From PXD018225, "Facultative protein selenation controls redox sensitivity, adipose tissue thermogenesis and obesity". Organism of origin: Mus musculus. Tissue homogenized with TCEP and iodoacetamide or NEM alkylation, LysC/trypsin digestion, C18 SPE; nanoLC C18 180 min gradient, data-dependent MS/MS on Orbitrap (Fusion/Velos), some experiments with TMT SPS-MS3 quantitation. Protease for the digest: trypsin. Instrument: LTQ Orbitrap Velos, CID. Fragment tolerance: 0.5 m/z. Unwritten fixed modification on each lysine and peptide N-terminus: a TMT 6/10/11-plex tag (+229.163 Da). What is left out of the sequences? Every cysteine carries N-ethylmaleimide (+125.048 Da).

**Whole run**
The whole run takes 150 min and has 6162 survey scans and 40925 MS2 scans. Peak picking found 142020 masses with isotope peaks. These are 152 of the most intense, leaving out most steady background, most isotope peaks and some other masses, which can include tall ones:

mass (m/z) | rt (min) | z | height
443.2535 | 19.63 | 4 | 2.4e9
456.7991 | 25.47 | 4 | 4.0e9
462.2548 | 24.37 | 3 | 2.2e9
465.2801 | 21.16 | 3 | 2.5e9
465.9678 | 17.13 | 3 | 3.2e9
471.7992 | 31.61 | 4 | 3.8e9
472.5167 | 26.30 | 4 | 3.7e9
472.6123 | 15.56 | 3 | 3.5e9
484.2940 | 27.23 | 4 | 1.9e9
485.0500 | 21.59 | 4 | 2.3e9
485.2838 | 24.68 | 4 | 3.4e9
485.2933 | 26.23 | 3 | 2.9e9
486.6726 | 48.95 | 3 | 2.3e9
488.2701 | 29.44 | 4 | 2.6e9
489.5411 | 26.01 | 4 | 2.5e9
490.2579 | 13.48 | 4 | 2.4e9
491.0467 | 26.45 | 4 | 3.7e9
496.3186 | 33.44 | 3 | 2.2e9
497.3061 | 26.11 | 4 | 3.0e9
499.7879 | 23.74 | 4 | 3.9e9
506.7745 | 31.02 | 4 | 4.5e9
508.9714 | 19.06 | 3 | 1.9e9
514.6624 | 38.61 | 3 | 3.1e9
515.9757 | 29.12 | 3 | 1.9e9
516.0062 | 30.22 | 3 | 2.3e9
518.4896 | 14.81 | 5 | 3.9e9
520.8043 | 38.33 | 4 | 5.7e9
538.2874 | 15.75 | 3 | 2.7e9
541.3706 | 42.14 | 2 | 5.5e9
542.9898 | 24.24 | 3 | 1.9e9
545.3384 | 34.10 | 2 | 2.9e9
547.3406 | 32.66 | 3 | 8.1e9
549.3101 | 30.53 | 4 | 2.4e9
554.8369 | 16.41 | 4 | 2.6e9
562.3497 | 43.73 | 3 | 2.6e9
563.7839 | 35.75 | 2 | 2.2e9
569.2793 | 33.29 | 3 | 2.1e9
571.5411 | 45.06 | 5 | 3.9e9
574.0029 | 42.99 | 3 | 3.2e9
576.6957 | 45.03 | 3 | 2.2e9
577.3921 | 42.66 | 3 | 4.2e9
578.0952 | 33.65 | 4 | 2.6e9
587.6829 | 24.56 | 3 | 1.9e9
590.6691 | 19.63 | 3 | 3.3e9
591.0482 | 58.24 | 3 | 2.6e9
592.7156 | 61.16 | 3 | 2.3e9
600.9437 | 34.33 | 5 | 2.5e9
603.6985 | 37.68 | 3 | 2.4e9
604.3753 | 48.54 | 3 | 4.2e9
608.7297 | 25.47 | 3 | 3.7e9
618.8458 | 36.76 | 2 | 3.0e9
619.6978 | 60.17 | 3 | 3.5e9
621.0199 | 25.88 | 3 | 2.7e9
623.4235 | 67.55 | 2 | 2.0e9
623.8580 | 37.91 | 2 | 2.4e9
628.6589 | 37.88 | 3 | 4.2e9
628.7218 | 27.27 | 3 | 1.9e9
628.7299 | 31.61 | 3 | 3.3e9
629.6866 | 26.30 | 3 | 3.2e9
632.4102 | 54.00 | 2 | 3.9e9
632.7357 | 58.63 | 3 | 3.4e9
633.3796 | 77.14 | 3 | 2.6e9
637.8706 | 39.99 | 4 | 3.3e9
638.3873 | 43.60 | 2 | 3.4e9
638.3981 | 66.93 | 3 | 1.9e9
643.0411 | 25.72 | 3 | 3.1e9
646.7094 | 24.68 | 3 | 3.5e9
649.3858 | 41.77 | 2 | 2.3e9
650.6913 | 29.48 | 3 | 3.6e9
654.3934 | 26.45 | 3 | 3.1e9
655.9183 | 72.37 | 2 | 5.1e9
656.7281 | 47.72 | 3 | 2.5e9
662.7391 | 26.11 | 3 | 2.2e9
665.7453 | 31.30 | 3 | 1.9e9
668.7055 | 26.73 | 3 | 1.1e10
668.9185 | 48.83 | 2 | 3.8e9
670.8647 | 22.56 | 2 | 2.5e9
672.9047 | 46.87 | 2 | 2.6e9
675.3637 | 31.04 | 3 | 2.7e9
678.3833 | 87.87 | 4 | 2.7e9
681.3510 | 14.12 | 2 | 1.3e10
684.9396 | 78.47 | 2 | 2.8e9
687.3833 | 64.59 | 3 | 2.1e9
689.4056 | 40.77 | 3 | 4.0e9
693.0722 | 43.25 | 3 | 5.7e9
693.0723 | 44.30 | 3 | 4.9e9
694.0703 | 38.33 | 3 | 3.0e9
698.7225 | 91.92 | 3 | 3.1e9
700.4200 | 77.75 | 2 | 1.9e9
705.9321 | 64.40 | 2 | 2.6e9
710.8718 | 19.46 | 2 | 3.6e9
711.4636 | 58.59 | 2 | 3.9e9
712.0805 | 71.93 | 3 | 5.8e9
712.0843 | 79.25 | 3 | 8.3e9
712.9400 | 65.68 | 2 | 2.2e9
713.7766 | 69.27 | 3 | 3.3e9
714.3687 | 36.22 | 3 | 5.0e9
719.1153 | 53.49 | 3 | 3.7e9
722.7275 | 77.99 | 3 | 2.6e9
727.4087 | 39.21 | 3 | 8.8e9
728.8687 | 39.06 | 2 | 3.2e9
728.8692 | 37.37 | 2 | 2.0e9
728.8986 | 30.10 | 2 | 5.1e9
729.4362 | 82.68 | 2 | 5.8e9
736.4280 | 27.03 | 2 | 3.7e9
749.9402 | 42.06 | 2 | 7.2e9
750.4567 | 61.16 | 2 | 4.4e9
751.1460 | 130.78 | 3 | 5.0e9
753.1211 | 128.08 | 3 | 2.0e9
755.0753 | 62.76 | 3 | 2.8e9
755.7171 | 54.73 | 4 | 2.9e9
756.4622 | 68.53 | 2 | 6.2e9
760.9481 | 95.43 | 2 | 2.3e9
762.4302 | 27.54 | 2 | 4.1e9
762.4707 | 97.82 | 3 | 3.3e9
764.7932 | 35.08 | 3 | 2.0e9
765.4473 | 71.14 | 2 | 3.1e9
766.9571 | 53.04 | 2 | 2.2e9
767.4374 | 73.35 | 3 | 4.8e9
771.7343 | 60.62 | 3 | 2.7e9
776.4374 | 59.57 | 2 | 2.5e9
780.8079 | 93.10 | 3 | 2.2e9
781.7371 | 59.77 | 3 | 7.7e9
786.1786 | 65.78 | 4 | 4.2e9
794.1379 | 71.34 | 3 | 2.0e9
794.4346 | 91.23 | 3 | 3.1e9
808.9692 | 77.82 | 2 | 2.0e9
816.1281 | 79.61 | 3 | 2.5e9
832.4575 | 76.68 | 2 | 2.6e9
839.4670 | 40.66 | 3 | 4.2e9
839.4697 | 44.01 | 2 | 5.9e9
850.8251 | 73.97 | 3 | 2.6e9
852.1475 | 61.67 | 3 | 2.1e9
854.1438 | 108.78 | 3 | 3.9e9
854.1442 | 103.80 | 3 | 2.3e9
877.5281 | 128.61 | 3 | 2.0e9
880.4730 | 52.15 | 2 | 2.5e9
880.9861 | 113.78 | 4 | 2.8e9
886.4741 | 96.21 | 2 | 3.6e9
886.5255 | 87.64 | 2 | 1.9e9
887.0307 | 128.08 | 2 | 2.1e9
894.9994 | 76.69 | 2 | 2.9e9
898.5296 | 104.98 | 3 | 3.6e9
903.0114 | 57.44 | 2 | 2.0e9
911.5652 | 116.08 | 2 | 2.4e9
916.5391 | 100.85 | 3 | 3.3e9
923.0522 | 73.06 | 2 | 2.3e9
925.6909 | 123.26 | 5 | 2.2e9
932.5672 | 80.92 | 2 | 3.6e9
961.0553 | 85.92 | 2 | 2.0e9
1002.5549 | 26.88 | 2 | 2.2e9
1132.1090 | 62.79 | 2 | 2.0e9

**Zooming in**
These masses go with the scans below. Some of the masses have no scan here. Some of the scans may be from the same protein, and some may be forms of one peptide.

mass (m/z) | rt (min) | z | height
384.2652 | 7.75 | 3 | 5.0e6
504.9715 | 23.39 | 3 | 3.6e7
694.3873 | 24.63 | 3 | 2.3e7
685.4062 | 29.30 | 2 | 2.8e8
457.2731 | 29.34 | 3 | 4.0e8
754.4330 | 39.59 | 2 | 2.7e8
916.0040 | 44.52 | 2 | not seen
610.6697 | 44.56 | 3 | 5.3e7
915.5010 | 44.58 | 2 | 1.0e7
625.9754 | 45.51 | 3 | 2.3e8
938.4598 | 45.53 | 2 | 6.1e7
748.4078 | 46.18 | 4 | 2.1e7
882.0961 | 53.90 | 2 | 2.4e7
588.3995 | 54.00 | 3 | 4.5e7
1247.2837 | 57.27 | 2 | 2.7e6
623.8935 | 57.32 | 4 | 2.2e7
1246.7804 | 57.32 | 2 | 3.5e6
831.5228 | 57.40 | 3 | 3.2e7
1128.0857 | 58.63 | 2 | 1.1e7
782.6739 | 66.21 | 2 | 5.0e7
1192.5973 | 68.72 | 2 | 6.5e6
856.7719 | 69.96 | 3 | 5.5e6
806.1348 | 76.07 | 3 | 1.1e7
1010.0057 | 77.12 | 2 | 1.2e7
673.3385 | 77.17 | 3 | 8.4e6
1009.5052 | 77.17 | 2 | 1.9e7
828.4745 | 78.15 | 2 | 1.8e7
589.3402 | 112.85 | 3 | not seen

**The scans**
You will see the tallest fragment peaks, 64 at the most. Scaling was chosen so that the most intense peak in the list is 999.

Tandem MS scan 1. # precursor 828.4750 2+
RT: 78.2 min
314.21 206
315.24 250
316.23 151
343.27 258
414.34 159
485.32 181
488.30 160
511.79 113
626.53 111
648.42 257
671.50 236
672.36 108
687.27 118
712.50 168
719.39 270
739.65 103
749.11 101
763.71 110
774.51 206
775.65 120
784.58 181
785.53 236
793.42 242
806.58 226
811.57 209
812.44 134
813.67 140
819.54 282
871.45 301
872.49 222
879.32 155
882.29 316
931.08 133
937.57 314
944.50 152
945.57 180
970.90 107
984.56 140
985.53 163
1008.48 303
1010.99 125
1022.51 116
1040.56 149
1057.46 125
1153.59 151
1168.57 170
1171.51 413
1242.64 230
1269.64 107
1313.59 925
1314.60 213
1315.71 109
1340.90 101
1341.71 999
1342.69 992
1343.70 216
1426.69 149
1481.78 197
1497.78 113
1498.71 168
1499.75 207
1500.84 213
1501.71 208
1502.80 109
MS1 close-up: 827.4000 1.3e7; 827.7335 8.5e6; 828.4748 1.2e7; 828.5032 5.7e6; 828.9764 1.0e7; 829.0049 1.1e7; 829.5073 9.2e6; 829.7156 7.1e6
Fragment matches:
687.27 y6
774.51 y7 +S
937.57 y8 +Y
1008.48 y9 +A
1171.51 y10 +Y
1242.64 y11 +A
1313.59 y12 +A
343.27 b1 +I
414.34 b2 +A
485.32 b3 +A
648.42 b4 +Y
719.39 b5 +A
882.29 b6 +Y
1040.56 b8 +SA
1153.59 b9 +L
1481.78 b12 +SQI
1022.51 b8-H2O
315.24 a1
819.54 p-H2O(2+)
775.65 y7 isotope
1314.60 y12 isotope
Ranking:
1. IAAYAYSALSQIR	99%

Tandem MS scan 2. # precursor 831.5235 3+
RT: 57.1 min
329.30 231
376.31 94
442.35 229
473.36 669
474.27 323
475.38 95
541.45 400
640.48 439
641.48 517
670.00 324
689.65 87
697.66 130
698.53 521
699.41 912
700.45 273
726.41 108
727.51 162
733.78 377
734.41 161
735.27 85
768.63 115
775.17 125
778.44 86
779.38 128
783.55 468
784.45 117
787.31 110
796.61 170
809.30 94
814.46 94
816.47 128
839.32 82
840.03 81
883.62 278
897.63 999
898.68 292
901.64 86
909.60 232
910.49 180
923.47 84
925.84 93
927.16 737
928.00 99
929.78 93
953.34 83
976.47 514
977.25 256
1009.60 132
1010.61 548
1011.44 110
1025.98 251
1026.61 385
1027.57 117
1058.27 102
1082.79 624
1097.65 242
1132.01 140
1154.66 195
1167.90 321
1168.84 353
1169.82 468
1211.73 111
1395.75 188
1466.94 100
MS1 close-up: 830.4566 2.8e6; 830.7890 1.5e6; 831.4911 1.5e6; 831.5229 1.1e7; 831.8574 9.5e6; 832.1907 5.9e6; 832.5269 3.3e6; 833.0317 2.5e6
Fragment matches:
376.31 y1 +K
473.36 y2 +P
699.41 y4 +PE
641.48 y7(2+) +PQK
670.00 y8(2+) +G
1395.75 y9 +G
698.53 y9(2+)
1466.94 y10 +A
733.78 y10(2+)
783.55 y11(2+) +V
840.03 y12(2+) +I
883.62 y13(2+) +S
927.16 y14(2+) +S
976.47 y15(2+) +V
1025.98 y16(2+) +V
1082.79 y17(2+) +L
329.30 b1 +V
442.35 b2 +L
541.45 b3 +V
640.48 b4 +V
727.51 b5 +S
814.46 b6 +S
1026.61 b8 +IV
1097.65 b9 +A
1154.66 b10 +G
1211.73 b11 +G
897.63 b14(2+) +PQK
1010.61 b16(2+) +PE
909.60 b7-H2O
700.45 y4 isotope
1027.57 b8 isotope
Ranking:
1. VLVVSSIVAGGPQKPEPK	99%

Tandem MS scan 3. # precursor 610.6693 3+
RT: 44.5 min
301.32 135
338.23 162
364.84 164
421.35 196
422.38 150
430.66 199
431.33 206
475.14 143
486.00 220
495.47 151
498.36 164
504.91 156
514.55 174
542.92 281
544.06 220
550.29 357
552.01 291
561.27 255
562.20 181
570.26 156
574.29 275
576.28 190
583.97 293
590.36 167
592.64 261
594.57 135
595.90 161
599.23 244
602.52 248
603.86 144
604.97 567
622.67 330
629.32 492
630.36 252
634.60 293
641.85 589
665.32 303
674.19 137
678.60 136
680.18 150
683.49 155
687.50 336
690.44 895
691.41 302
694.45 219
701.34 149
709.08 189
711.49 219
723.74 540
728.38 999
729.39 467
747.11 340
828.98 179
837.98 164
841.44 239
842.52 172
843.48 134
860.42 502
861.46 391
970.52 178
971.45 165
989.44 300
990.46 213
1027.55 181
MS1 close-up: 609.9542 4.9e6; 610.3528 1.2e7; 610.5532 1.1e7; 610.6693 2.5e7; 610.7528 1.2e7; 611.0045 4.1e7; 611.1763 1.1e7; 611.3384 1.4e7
Fragment matches:
338.23 y2 +YR
475.14 y3 +H
576.28 y4 +T
690.44 y5 +N
860.42 y7 +GL
430.66 y7(2+)
989.44 y8 +E
495.47 y8(2+)
552.01 y9(2+) +L
629.32 b3 +NWV
728.38 b4 +V
841.44 b5 +L
970.52 b6 +E
486.00 b6(2+)
1027.55 b7 +G
514.55 b7(2+)
678.60 b10(2+) +LNT
747.11 b11(2+) +H
604.97 p-H2O(3+)
630.36 b3 isotope
691.41 y5 isotope
729.39 b4 isotope
990.46 y8 isotope
Ranking:
1. NWVVLEGLNTHYR	99%

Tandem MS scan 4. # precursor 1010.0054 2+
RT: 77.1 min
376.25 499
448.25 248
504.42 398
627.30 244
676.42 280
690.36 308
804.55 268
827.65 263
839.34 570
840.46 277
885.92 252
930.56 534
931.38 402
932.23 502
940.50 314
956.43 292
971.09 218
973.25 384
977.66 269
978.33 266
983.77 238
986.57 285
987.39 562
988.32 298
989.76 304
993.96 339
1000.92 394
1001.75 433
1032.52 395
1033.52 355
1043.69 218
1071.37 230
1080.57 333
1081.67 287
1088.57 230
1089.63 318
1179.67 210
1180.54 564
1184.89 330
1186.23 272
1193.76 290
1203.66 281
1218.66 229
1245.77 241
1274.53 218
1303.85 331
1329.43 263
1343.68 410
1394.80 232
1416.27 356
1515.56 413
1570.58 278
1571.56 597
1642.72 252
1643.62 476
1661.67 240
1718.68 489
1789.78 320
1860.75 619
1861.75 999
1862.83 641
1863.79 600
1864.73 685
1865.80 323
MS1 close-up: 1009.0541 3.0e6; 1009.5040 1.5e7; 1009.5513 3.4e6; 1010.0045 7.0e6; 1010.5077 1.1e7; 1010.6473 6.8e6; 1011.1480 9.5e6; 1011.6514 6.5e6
Fragment matches:
376.25 y1 +K
504.42 y2 +Q
690.36 y4 +SV
804.55 y5 +N
1032.52 y6 +C
1179.67 y7 +F
1570.58 y9 +CY
448.25 b2 +AF
676.42 b3 +C
839.34 b4 +Y
986.57 b5 +F
1642.72 b10
1000.92 p-H2O(2+)
840.46 b4 isotope
Ranking:
1. AFCYFCNSVQK via the M+1 peak	45%
2. AFCYFCN(+0.98)SVQK	45%
The extra dalton could be deamidation or an isotope peak.

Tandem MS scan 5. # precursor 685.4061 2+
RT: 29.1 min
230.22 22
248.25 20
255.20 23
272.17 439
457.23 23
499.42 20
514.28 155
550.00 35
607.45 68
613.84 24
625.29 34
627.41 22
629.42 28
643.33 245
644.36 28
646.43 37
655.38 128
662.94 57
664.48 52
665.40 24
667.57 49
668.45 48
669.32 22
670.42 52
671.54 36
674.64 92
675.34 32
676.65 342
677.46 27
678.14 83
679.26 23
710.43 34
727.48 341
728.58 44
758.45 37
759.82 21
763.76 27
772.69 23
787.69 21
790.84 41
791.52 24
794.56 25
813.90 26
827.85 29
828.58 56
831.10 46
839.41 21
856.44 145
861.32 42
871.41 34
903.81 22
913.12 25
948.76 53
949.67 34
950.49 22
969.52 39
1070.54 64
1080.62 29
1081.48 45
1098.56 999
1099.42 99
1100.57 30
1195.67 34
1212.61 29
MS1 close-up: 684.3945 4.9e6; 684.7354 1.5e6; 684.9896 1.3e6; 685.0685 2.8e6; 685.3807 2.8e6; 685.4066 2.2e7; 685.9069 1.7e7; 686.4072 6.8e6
Fragment matches:
272.17 y2 +PR
514.28 y4 +LE
643.33 y5 +E
758.45 y6 +D
871.41 y7 +I
499.42 b2 +IR
727.48 b4 +ID
856.44 b5 +E
969.52 b6 +L
1098.56 b7 +E
1195.67 b8 +P
255.20 y2-NH3
625.29 y5-H2O
710.43 b4-NH3
839.41 b5-NH3
1080.62 b7-H2O
676.65 p-H2O(2+)
644.36 y5 isotope
728.58 b4 isotope
1099.42 b7 isotope
Ranking:
1. IRIDELEPR	99%

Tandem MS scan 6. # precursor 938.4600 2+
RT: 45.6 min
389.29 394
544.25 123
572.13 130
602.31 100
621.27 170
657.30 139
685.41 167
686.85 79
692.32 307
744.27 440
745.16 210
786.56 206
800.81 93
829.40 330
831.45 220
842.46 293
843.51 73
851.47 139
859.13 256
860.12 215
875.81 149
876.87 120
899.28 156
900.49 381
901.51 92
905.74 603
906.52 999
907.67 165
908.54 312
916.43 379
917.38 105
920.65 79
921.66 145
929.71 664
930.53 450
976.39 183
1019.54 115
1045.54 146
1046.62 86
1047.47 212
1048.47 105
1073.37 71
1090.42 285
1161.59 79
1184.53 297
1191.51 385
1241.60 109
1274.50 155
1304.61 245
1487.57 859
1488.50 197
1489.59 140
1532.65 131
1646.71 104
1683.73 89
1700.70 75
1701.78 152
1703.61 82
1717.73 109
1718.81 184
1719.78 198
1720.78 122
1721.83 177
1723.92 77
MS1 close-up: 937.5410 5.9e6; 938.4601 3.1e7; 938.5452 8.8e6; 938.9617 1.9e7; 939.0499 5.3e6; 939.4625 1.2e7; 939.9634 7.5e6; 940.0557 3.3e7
Fragment matches:
389.29 y3 +LTR
692.32 y6 +GMD
829.40 y7 +H
976.39 y8 +F
1090.42 y9 +N
1191.51 y10 +T
1304.61 y11 +L
1532.65 y12 +C
572.13 b2 +NC
685.41 b3 +L
900.49 b5 +TN
1047.47 b6 +F
1184.53 b7 +H
1241.60 b8 +G
621.27 b8(2+)
686.85 b9(2+) +M
1487.57 b10 +D
744.27 b10(2+)
800.81 b11(2+) +L
1701.78 b12 +T
851.47 b12(2+)
1073.37 y9-NH3
1683.73 b12-H2O
544.25 a2
657.30 a3
929.71 p-H2O(2+)
901.51 b5 isotope
1048.47 b6 isotope
1488.50 b10 isotope
Ranking:
1. NCLTNFHGMDLTR	99%

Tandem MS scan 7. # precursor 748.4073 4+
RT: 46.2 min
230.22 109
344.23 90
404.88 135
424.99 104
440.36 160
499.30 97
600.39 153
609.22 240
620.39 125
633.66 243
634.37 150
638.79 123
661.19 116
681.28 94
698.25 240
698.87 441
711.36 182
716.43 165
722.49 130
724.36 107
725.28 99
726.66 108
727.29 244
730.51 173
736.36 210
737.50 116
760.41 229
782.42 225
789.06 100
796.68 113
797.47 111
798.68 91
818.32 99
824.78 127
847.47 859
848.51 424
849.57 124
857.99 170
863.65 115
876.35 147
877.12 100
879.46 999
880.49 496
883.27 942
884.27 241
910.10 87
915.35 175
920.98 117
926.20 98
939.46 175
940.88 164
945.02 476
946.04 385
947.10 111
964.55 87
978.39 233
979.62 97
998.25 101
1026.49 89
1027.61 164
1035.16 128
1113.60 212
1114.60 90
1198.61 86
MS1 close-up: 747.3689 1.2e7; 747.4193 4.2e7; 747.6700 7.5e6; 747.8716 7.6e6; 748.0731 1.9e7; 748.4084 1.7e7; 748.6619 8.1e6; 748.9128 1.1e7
Fragment matches: no ion series assigned
Ranking: unassigned

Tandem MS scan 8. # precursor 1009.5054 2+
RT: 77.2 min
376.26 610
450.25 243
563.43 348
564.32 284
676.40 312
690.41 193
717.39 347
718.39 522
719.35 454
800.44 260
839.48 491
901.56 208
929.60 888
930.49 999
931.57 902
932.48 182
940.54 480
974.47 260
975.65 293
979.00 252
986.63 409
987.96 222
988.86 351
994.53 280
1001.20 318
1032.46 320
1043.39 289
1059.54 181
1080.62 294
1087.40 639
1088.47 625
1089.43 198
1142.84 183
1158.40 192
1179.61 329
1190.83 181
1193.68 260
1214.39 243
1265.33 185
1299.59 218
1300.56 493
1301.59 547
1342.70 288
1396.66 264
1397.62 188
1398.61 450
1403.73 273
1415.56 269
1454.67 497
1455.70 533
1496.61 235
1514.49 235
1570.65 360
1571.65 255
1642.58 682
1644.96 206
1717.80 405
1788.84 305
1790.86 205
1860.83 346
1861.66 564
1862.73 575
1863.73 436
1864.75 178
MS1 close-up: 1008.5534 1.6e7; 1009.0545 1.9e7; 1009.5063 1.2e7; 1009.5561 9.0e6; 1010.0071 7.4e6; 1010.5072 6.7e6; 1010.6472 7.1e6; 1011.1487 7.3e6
Fragment matches:
376.26 y1 +K
690.41 y4 +SVQ
1032.46 y6 +CN
1179.61 y7 +F
1342.70 y8 +Y
1570.65 y9 +C
1717.80 y10 +F
676.40 b3 +AFC
839.48 b4 +Y
986.63 b5 +F
1214.39 b6 +C
1415.56 b8 +NS
1514.49 b9 +V
1642.58 b10 +Q
1496.61 b9-H2O
1571.65 y9 isotope
Ranking:
1. AFCYFCNSVQK	99%

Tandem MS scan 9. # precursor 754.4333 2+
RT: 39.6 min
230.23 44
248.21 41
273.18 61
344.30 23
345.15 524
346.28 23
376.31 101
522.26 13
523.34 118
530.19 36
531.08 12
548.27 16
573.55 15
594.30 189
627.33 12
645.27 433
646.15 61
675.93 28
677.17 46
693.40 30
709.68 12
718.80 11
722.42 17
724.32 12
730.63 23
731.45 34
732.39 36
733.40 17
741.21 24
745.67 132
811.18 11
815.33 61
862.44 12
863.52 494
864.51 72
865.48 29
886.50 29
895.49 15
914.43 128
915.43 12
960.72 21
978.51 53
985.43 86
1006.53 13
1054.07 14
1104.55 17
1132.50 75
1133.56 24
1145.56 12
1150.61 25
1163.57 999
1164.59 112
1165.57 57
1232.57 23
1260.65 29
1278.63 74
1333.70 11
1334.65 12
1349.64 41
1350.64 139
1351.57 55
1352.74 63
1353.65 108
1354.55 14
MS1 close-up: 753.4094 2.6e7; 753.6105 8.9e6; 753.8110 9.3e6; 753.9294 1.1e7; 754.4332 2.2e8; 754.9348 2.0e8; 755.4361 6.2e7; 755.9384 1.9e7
Fragment matches: no ion series assigned
Ranking: not identified

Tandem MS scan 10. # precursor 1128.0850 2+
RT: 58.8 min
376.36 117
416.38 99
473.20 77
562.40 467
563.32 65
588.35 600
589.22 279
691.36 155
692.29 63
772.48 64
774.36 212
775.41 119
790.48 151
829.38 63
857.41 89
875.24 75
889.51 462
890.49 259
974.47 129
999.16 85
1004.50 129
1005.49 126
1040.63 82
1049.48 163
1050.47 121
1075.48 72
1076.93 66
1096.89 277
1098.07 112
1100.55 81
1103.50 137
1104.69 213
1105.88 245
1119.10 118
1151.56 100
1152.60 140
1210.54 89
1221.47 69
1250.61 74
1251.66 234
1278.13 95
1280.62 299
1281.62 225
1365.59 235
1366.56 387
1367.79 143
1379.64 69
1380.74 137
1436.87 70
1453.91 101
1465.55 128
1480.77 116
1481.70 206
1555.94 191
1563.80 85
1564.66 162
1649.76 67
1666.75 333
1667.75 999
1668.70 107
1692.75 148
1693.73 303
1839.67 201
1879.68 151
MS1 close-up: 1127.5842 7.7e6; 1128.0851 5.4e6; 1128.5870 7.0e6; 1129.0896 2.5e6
Fragment matches:
376.36 y1 +K
562.40 y3 +EG
790.48 y5 +ID
889.51 y6 +V
1004.50 y7 +D
1151.56 y8 +M(+15.99)
1250.61 y9 +V
1379.64 y10 +E
1692.75 y13 +SPE
1104.69 b8
1251.66 b9 +M(+15.99)
1366.56 b10 +D
1465.55 b11 +V
1693.73 b13 +ID
1879.68 b15 +EG
416.38 y2-NH3
772.48 y5-H2O
1119.10 p-H2O(2+)
890.49 y6 isotope
Ranking:
1. FVSSPEEVM(+15.99)DVIDEGK	99%

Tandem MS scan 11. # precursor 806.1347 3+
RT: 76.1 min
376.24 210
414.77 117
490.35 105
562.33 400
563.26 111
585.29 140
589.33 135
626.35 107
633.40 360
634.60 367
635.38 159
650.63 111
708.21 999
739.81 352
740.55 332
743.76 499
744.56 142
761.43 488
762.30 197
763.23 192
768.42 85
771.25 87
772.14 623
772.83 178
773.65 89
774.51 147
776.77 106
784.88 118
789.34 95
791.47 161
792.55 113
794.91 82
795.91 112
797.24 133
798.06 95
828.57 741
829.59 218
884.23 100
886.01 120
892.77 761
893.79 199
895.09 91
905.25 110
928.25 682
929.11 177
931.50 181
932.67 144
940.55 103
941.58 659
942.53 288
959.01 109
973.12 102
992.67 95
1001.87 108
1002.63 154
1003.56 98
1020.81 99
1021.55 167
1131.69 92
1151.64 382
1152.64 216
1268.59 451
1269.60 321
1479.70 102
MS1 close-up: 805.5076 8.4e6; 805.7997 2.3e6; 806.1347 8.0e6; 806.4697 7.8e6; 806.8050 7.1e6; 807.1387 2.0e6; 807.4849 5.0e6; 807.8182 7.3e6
Fragment matches:
376.24 y1 +K
562.33 y2 +W
633.40 y3 +A
761.43 y4 +Q
931.50 y6 +GI
1002.63 y7 +A
650.63 b9(2+)
708.21 b10(2+) +D
743.76 b11(2+) +A
772.14 b12(2+) +G
828.57 b13(2+) +I
892.77 b14(2+) +Q
928.25 b15(2+) +A
794.91 y12-H2O(2+)
1021.55 b16(2+) or b7-H2O
563.26 y2 isotope
762.30 y4 isotope
1003.56 y7 isotope
Ranking:
1. RVVLLTQEMDAGIQAWK	99%

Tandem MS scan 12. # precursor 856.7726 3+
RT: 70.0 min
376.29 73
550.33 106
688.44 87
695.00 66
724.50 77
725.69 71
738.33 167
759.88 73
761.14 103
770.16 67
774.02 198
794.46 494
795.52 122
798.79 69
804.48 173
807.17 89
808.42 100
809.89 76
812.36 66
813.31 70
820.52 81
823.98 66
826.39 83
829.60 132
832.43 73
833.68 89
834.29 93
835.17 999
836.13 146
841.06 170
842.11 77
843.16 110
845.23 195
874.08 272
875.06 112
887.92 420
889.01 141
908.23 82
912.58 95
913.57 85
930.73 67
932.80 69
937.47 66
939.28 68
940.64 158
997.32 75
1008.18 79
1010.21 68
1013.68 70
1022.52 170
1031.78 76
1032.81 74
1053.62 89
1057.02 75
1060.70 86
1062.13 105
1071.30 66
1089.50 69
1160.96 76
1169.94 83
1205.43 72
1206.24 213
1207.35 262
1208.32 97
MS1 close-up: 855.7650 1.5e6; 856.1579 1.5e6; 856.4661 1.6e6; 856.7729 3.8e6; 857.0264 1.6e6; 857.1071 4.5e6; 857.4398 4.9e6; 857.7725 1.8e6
Fragment matches:
376.29 y1 +K
550.33 y3 +SS
794.46 y5 +PF
1022.52 y6 +C
688.44 b2 +TK
695.00 b6(2+)
738.33 b7(2+) +S
774.02 b8(2+) +A
887.92 b9(2+) +C
1010.21 b11(2+) +PF
1053.62 b12(2+) +S
795.52 y5 isotope
Ranking:
1. TKPFCCSACPFSSK	99%

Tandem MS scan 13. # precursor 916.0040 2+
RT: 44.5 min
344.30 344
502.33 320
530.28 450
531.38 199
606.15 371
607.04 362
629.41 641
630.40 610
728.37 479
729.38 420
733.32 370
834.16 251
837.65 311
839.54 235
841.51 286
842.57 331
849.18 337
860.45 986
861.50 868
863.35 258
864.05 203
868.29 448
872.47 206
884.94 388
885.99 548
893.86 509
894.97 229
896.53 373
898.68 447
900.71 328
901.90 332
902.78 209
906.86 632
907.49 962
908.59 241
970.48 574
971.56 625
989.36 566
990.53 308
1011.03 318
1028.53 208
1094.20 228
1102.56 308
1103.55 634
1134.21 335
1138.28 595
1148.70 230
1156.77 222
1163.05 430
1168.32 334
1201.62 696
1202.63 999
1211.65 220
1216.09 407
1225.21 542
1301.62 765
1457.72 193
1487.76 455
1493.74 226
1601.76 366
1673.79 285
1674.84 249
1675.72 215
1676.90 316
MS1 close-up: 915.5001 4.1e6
Fragment matches:
860.45 y7
989.36 y8 +E
1102.56 y9 +L
1201.62 y10 +V
344.30 b1 +N
530.28 b2 +W
629.41 b3 +V
728.37 b4 +V
841.51 b5 +L
970.48 b6 +E
502.33 a2
906.86 p-H2O(2+)
531.38 b2 isotope
990.53 y8 isotope
Ranking:
1. NWVVLEGLNTHYR via the M+1 peak	95%

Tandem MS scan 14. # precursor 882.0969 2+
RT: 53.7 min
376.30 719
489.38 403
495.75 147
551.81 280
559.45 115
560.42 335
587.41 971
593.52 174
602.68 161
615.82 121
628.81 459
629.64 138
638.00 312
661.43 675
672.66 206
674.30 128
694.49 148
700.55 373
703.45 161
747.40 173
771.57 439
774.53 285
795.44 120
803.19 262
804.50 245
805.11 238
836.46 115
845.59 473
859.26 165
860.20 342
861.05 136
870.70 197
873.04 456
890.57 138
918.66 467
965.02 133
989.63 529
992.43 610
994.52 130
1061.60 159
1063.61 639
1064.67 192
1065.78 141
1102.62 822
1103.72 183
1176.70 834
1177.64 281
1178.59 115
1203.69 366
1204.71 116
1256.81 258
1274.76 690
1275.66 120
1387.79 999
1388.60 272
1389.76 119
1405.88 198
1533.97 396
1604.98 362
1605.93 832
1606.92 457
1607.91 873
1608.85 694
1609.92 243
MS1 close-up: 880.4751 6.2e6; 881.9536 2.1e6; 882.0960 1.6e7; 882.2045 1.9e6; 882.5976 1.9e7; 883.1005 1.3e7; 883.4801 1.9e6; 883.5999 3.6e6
Fragment matches:
376.30 y1 +K
489.38 y2 +I
560.42 y3 +A
661.43 y4 +T
774.53 y5 +I
845.59 y6 +A
992.43 y7 +F
1063.61 y8 +A
1176.70 y9 +I
587.41 b1 +K
700.55 b2 +I
771.57 b3 +A
918.66 b4 +F
989.63 b5 +A
1102.62 b6 +I
551.81 b6(2+)
1203.69 b7 +T
1274.76 b8 +A
638.00 b8(2+)
1387.79 b9 +I
694.49 b9(2+)
1256.81 b8-H2O
559.45 a1
890.57 a4
873.04 p-H2O(2+)
1064.67 y8 isotope
1103.72 b6 isotope
1177.64 y9 isotope
1204.71 b7 isotope
1275.66 b8 isotope
1388.60 b9 isotope
Ranking:
1. KIAFAITAIK	99%

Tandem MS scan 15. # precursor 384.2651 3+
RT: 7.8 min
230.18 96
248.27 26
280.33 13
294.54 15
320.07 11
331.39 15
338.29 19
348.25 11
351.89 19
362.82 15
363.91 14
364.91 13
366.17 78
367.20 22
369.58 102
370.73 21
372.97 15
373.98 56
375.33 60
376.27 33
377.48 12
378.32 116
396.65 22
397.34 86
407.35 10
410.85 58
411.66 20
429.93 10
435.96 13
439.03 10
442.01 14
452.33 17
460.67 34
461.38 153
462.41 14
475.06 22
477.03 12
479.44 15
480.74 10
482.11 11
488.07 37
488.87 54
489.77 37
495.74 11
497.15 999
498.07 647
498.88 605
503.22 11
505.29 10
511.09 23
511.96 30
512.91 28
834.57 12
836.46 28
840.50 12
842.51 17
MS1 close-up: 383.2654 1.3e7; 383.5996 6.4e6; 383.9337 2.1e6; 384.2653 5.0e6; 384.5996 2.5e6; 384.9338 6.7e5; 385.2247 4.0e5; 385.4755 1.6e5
Fragment matches: no ion series assigned
Ranking: unknown

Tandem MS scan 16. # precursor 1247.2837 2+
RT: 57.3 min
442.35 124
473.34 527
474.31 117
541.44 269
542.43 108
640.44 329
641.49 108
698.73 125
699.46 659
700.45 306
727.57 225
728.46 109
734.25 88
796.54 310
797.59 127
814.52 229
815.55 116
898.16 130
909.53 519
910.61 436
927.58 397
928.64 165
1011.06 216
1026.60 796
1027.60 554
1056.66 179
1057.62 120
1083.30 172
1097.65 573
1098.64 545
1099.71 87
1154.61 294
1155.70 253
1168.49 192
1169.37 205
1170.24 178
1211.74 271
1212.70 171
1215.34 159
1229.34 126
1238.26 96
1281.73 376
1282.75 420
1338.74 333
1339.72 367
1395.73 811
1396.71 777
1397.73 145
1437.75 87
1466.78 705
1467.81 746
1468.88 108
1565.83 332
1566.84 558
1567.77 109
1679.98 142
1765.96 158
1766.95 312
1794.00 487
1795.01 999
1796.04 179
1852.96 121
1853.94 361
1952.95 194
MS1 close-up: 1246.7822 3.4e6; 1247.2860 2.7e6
Fragment matches:
473.34 y2 +PK
1056.66 y5 +KPE
1281.73 y7 +PQ
1338.74 y8 +G
1395.73 y9 +G
1466.78 y10 +A
1565.83 y11 +V
1765.96 y13 +SI
1852.96 y14 +S
442.35 b2 +VL
541.44 b3 +V
640.44 b4 +V
727.57 b5 +S
814.52 b6 +S
927.58 b7 +I
1026.60 b8 +V
1097.65 b9 +A
1154.61 b10 +G
1211.74 b11 +G
1794.00 b14 +PQK
796.54 b6-H2O
909.53 b7-H2O
699.46 y4 or a5
474.31 y2 isotope
542.43 b3 isotope
641.49 b4 isotope
728.46 b5 isotope
797.59 b6-H2O isotope
815.55 b6 isotope
928.64 b7 isotope
1027.60 b8 isotope
1057.62 y5 isotope
1155.70 b10 isotope
1212.70 b11 isotope
1396.71 y9 isotope
1467.81 y10 isotope
Ranking:
1. VLVVSSIVAGGPQKPEPK via the M+1 peak	70%
2. VLVVSSIVAGGPQ(+0.98)KPEPK	30%
The extra dalton could be deamidation or an isotope peak.

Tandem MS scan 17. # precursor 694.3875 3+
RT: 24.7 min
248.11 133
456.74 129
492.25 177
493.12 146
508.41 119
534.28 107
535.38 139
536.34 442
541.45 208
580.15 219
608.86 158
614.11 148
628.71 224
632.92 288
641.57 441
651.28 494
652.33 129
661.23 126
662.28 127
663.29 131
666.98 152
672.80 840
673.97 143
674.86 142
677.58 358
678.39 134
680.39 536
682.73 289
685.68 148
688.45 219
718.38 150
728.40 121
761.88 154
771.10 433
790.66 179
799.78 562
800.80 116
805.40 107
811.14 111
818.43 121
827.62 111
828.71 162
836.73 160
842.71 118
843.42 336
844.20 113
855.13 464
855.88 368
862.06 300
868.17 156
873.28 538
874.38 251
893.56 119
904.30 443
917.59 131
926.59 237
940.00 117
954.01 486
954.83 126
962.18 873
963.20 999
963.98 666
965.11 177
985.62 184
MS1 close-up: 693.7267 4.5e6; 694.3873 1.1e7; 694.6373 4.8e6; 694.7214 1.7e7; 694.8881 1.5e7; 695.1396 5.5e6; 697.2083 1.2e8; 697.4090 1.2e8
Fragment matches:
541.45 y5
985.62 y7 +SK
614.11 y10(2+) +GAL
682.73 y11(2+) +H
862.06 y13(2+) +CM
718.38 b3 +ECM
456.74 b5(2+) +HG
492.25 b6(2+) +A
771.10 b9(2+) +LSK
855.13 b11(2+) +PA
904.30 b12(2+) +V
954.01 b13(2+) +V
688.45 p-H2O(3+)
Ranking:
1. ECMHGALSKPAVVR	99%

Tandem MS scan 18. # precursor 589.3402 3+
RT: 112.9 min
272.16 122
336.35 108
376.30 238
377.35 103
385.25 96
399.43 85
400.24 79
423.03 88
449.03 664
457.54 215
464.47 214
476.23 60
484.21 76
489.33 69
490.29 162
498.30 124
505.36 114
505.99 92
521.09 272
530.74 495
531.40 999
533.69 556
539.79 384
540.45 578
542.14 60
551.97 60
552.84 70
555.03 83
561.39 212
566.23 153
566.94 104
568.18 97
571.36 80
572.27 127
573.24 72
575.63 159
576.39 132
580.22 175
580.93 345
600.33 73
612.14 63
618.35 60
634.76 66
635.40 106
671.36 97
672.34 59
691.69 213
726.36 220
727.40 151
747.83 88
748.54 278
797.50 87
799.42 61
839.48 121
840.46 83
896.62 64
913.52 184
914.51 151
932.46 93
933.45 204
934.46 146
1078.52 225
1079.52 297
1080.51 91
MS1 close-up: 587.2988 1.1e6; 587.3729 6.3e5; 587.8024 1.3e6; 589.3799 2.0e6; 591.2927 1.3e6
Fragment matches:
272.16 y2 +PR
385.25 y3 +L
498.30 y4 +L
726.36 y5 +C
839.48 y6 +L
484.21 y7(2+) +Q
600.33 b3 +LAW
671.36 b4 +A
799.42 b5 +Q
464.47 b6(2+) +Q
521.09 b7(2+) +L
634.76 b8(2+) +C
691.69 b9(2+) +L
747.83 b10(2+) +L
840.46 y6 isotope
Ranking:
1. LAWAQQLCLLPR	90%

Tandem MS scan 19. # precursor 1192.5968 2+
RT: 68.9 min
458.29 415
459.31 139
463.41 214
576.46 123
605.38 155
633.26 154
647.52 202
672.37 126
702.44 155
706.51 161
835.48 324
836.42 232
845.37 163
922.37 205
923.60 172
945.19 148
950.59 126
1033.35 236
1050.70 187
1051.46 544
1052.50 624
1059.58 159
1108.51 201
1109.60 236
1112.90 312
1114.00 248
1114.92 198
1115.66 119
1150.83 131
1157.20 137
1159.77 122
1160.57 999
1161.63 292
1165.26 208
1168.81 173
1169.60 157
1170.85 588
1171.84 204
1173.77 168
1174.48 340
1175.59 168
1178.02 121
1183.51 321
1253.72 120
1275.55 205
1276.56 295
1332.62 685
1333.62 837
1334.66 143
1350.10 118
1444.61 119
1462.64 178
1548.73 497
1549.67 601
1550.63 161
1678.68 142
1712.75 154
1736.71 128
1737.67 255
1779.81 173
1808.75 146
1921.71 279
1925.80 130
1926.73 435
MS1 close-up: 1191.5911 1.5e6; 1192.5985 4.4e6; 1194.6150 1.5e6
Fragment matches:
463.41 y2 +SK
576.46 y3 +L
647.52 y4 +A
950.59 y7 +SSE
1275.55 y9 +PC
1332.62 y10 +G
1548.73 y12 +SE
1925.80 y15 +FTE
458.29 b2 +LD
605.38 b3 +F
706.51 b4 +T
835.48 b5 +E
922.37 b6 +S
1051.46 b7 +E
1108.51 b8 +G
1736.71 b13
1779.81 a14
1183.51 p-H2O(2+)
459.31 b2 isotope
Ranking:
1. LDFTESEGPCSSEALSK via the M+1 peak	99%

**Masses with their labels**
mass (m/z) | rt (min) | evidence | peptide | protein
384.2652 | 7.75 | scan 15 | not assigned | -
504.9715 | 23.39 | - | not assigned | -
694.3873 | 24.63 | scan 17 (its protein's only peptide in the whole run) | ECMHGALSKPAVVR | Ubap2l (rests on one peptide)
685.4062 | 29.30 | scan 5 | IRIDELEPR | Ganab
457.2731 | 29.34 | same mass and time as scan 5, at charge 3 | IRIDELEPR | Ganab
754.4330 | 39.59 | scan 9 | not assigned | -
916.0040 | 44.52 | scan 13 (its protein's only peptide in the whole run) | NWVVLEGLNTHYR via the M+1 peak | Mrpl24 (rests on one peptide)
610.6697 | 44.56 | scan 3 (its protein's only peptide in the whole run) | NWVVLEGLNTHYR | Mrpl24 (rests on one peptide)
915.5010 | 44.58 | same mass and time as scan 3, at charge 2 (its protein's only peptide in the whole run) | NWVVLEGLNTHYR | Mrpl24 (rests on one peptide)
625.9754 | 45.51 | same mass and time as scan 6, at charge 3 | NCLTNFHGMDLTR | Rps3a
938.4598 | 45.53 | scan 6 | NCLTNFHGMDLTR | Rps3a
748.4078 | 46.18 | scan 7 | not assigned | -
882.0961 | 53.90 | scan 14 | KIAFAITAIK | Rps18
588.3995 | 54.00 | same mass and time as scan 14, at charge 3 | KIAFAITAIK | Rps18
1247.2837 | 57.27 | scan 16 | VLVVSSIVAGGPQKPEPK via the M+1 peak (uncertain) | Fmr1
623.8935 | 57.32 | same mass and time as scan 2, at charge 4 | VLVVSSIVAGGPQKPEPK | Fmr1
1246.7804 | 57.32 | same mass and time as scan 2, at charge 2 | VLVVSSIVAGGPQKPEPK | Fmr1
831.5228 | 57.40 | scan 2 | VLVVSSIVAGGPQKPEPK | Fmr1
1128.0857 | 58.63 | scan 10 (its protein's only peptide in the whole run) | FVSSPEEVM(+15.99)DVIDEGK | Kif5c (rests on one peptide)
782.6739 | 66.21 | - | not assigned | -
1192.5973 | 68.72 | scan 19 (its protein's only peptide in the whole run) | LDFTESEGPCSSEALSK via the M+1 peak | Eif4g3 (rests on one peptide)
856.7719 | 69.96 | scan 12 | TKPFCCSACPFSSK | Adnp
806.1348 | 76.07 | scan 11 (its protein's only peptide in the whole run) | RVVLLTQEMDAGIQAWK | Mrpl52 (rests on one peptide)
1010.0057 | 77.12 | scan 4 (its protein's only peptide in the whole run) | AFCYFCNSVQK via the M+1 peak (uncertain) | Znf330 (rests on one peptide)
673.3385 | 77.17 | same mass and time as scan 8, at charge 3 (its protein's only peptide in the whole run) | AFCYFCNSVQK | Znf330 (rests on one peptide)
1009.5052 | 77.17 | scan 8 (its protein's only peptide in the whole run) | AFCYFCNSVQK | Znf330 (rests on one peptide)
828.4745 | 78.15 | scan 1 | IAAYAYSALSQIR | Lamtor1
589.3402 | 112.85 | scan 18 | LAWAQQLCLLPR | Ralgapb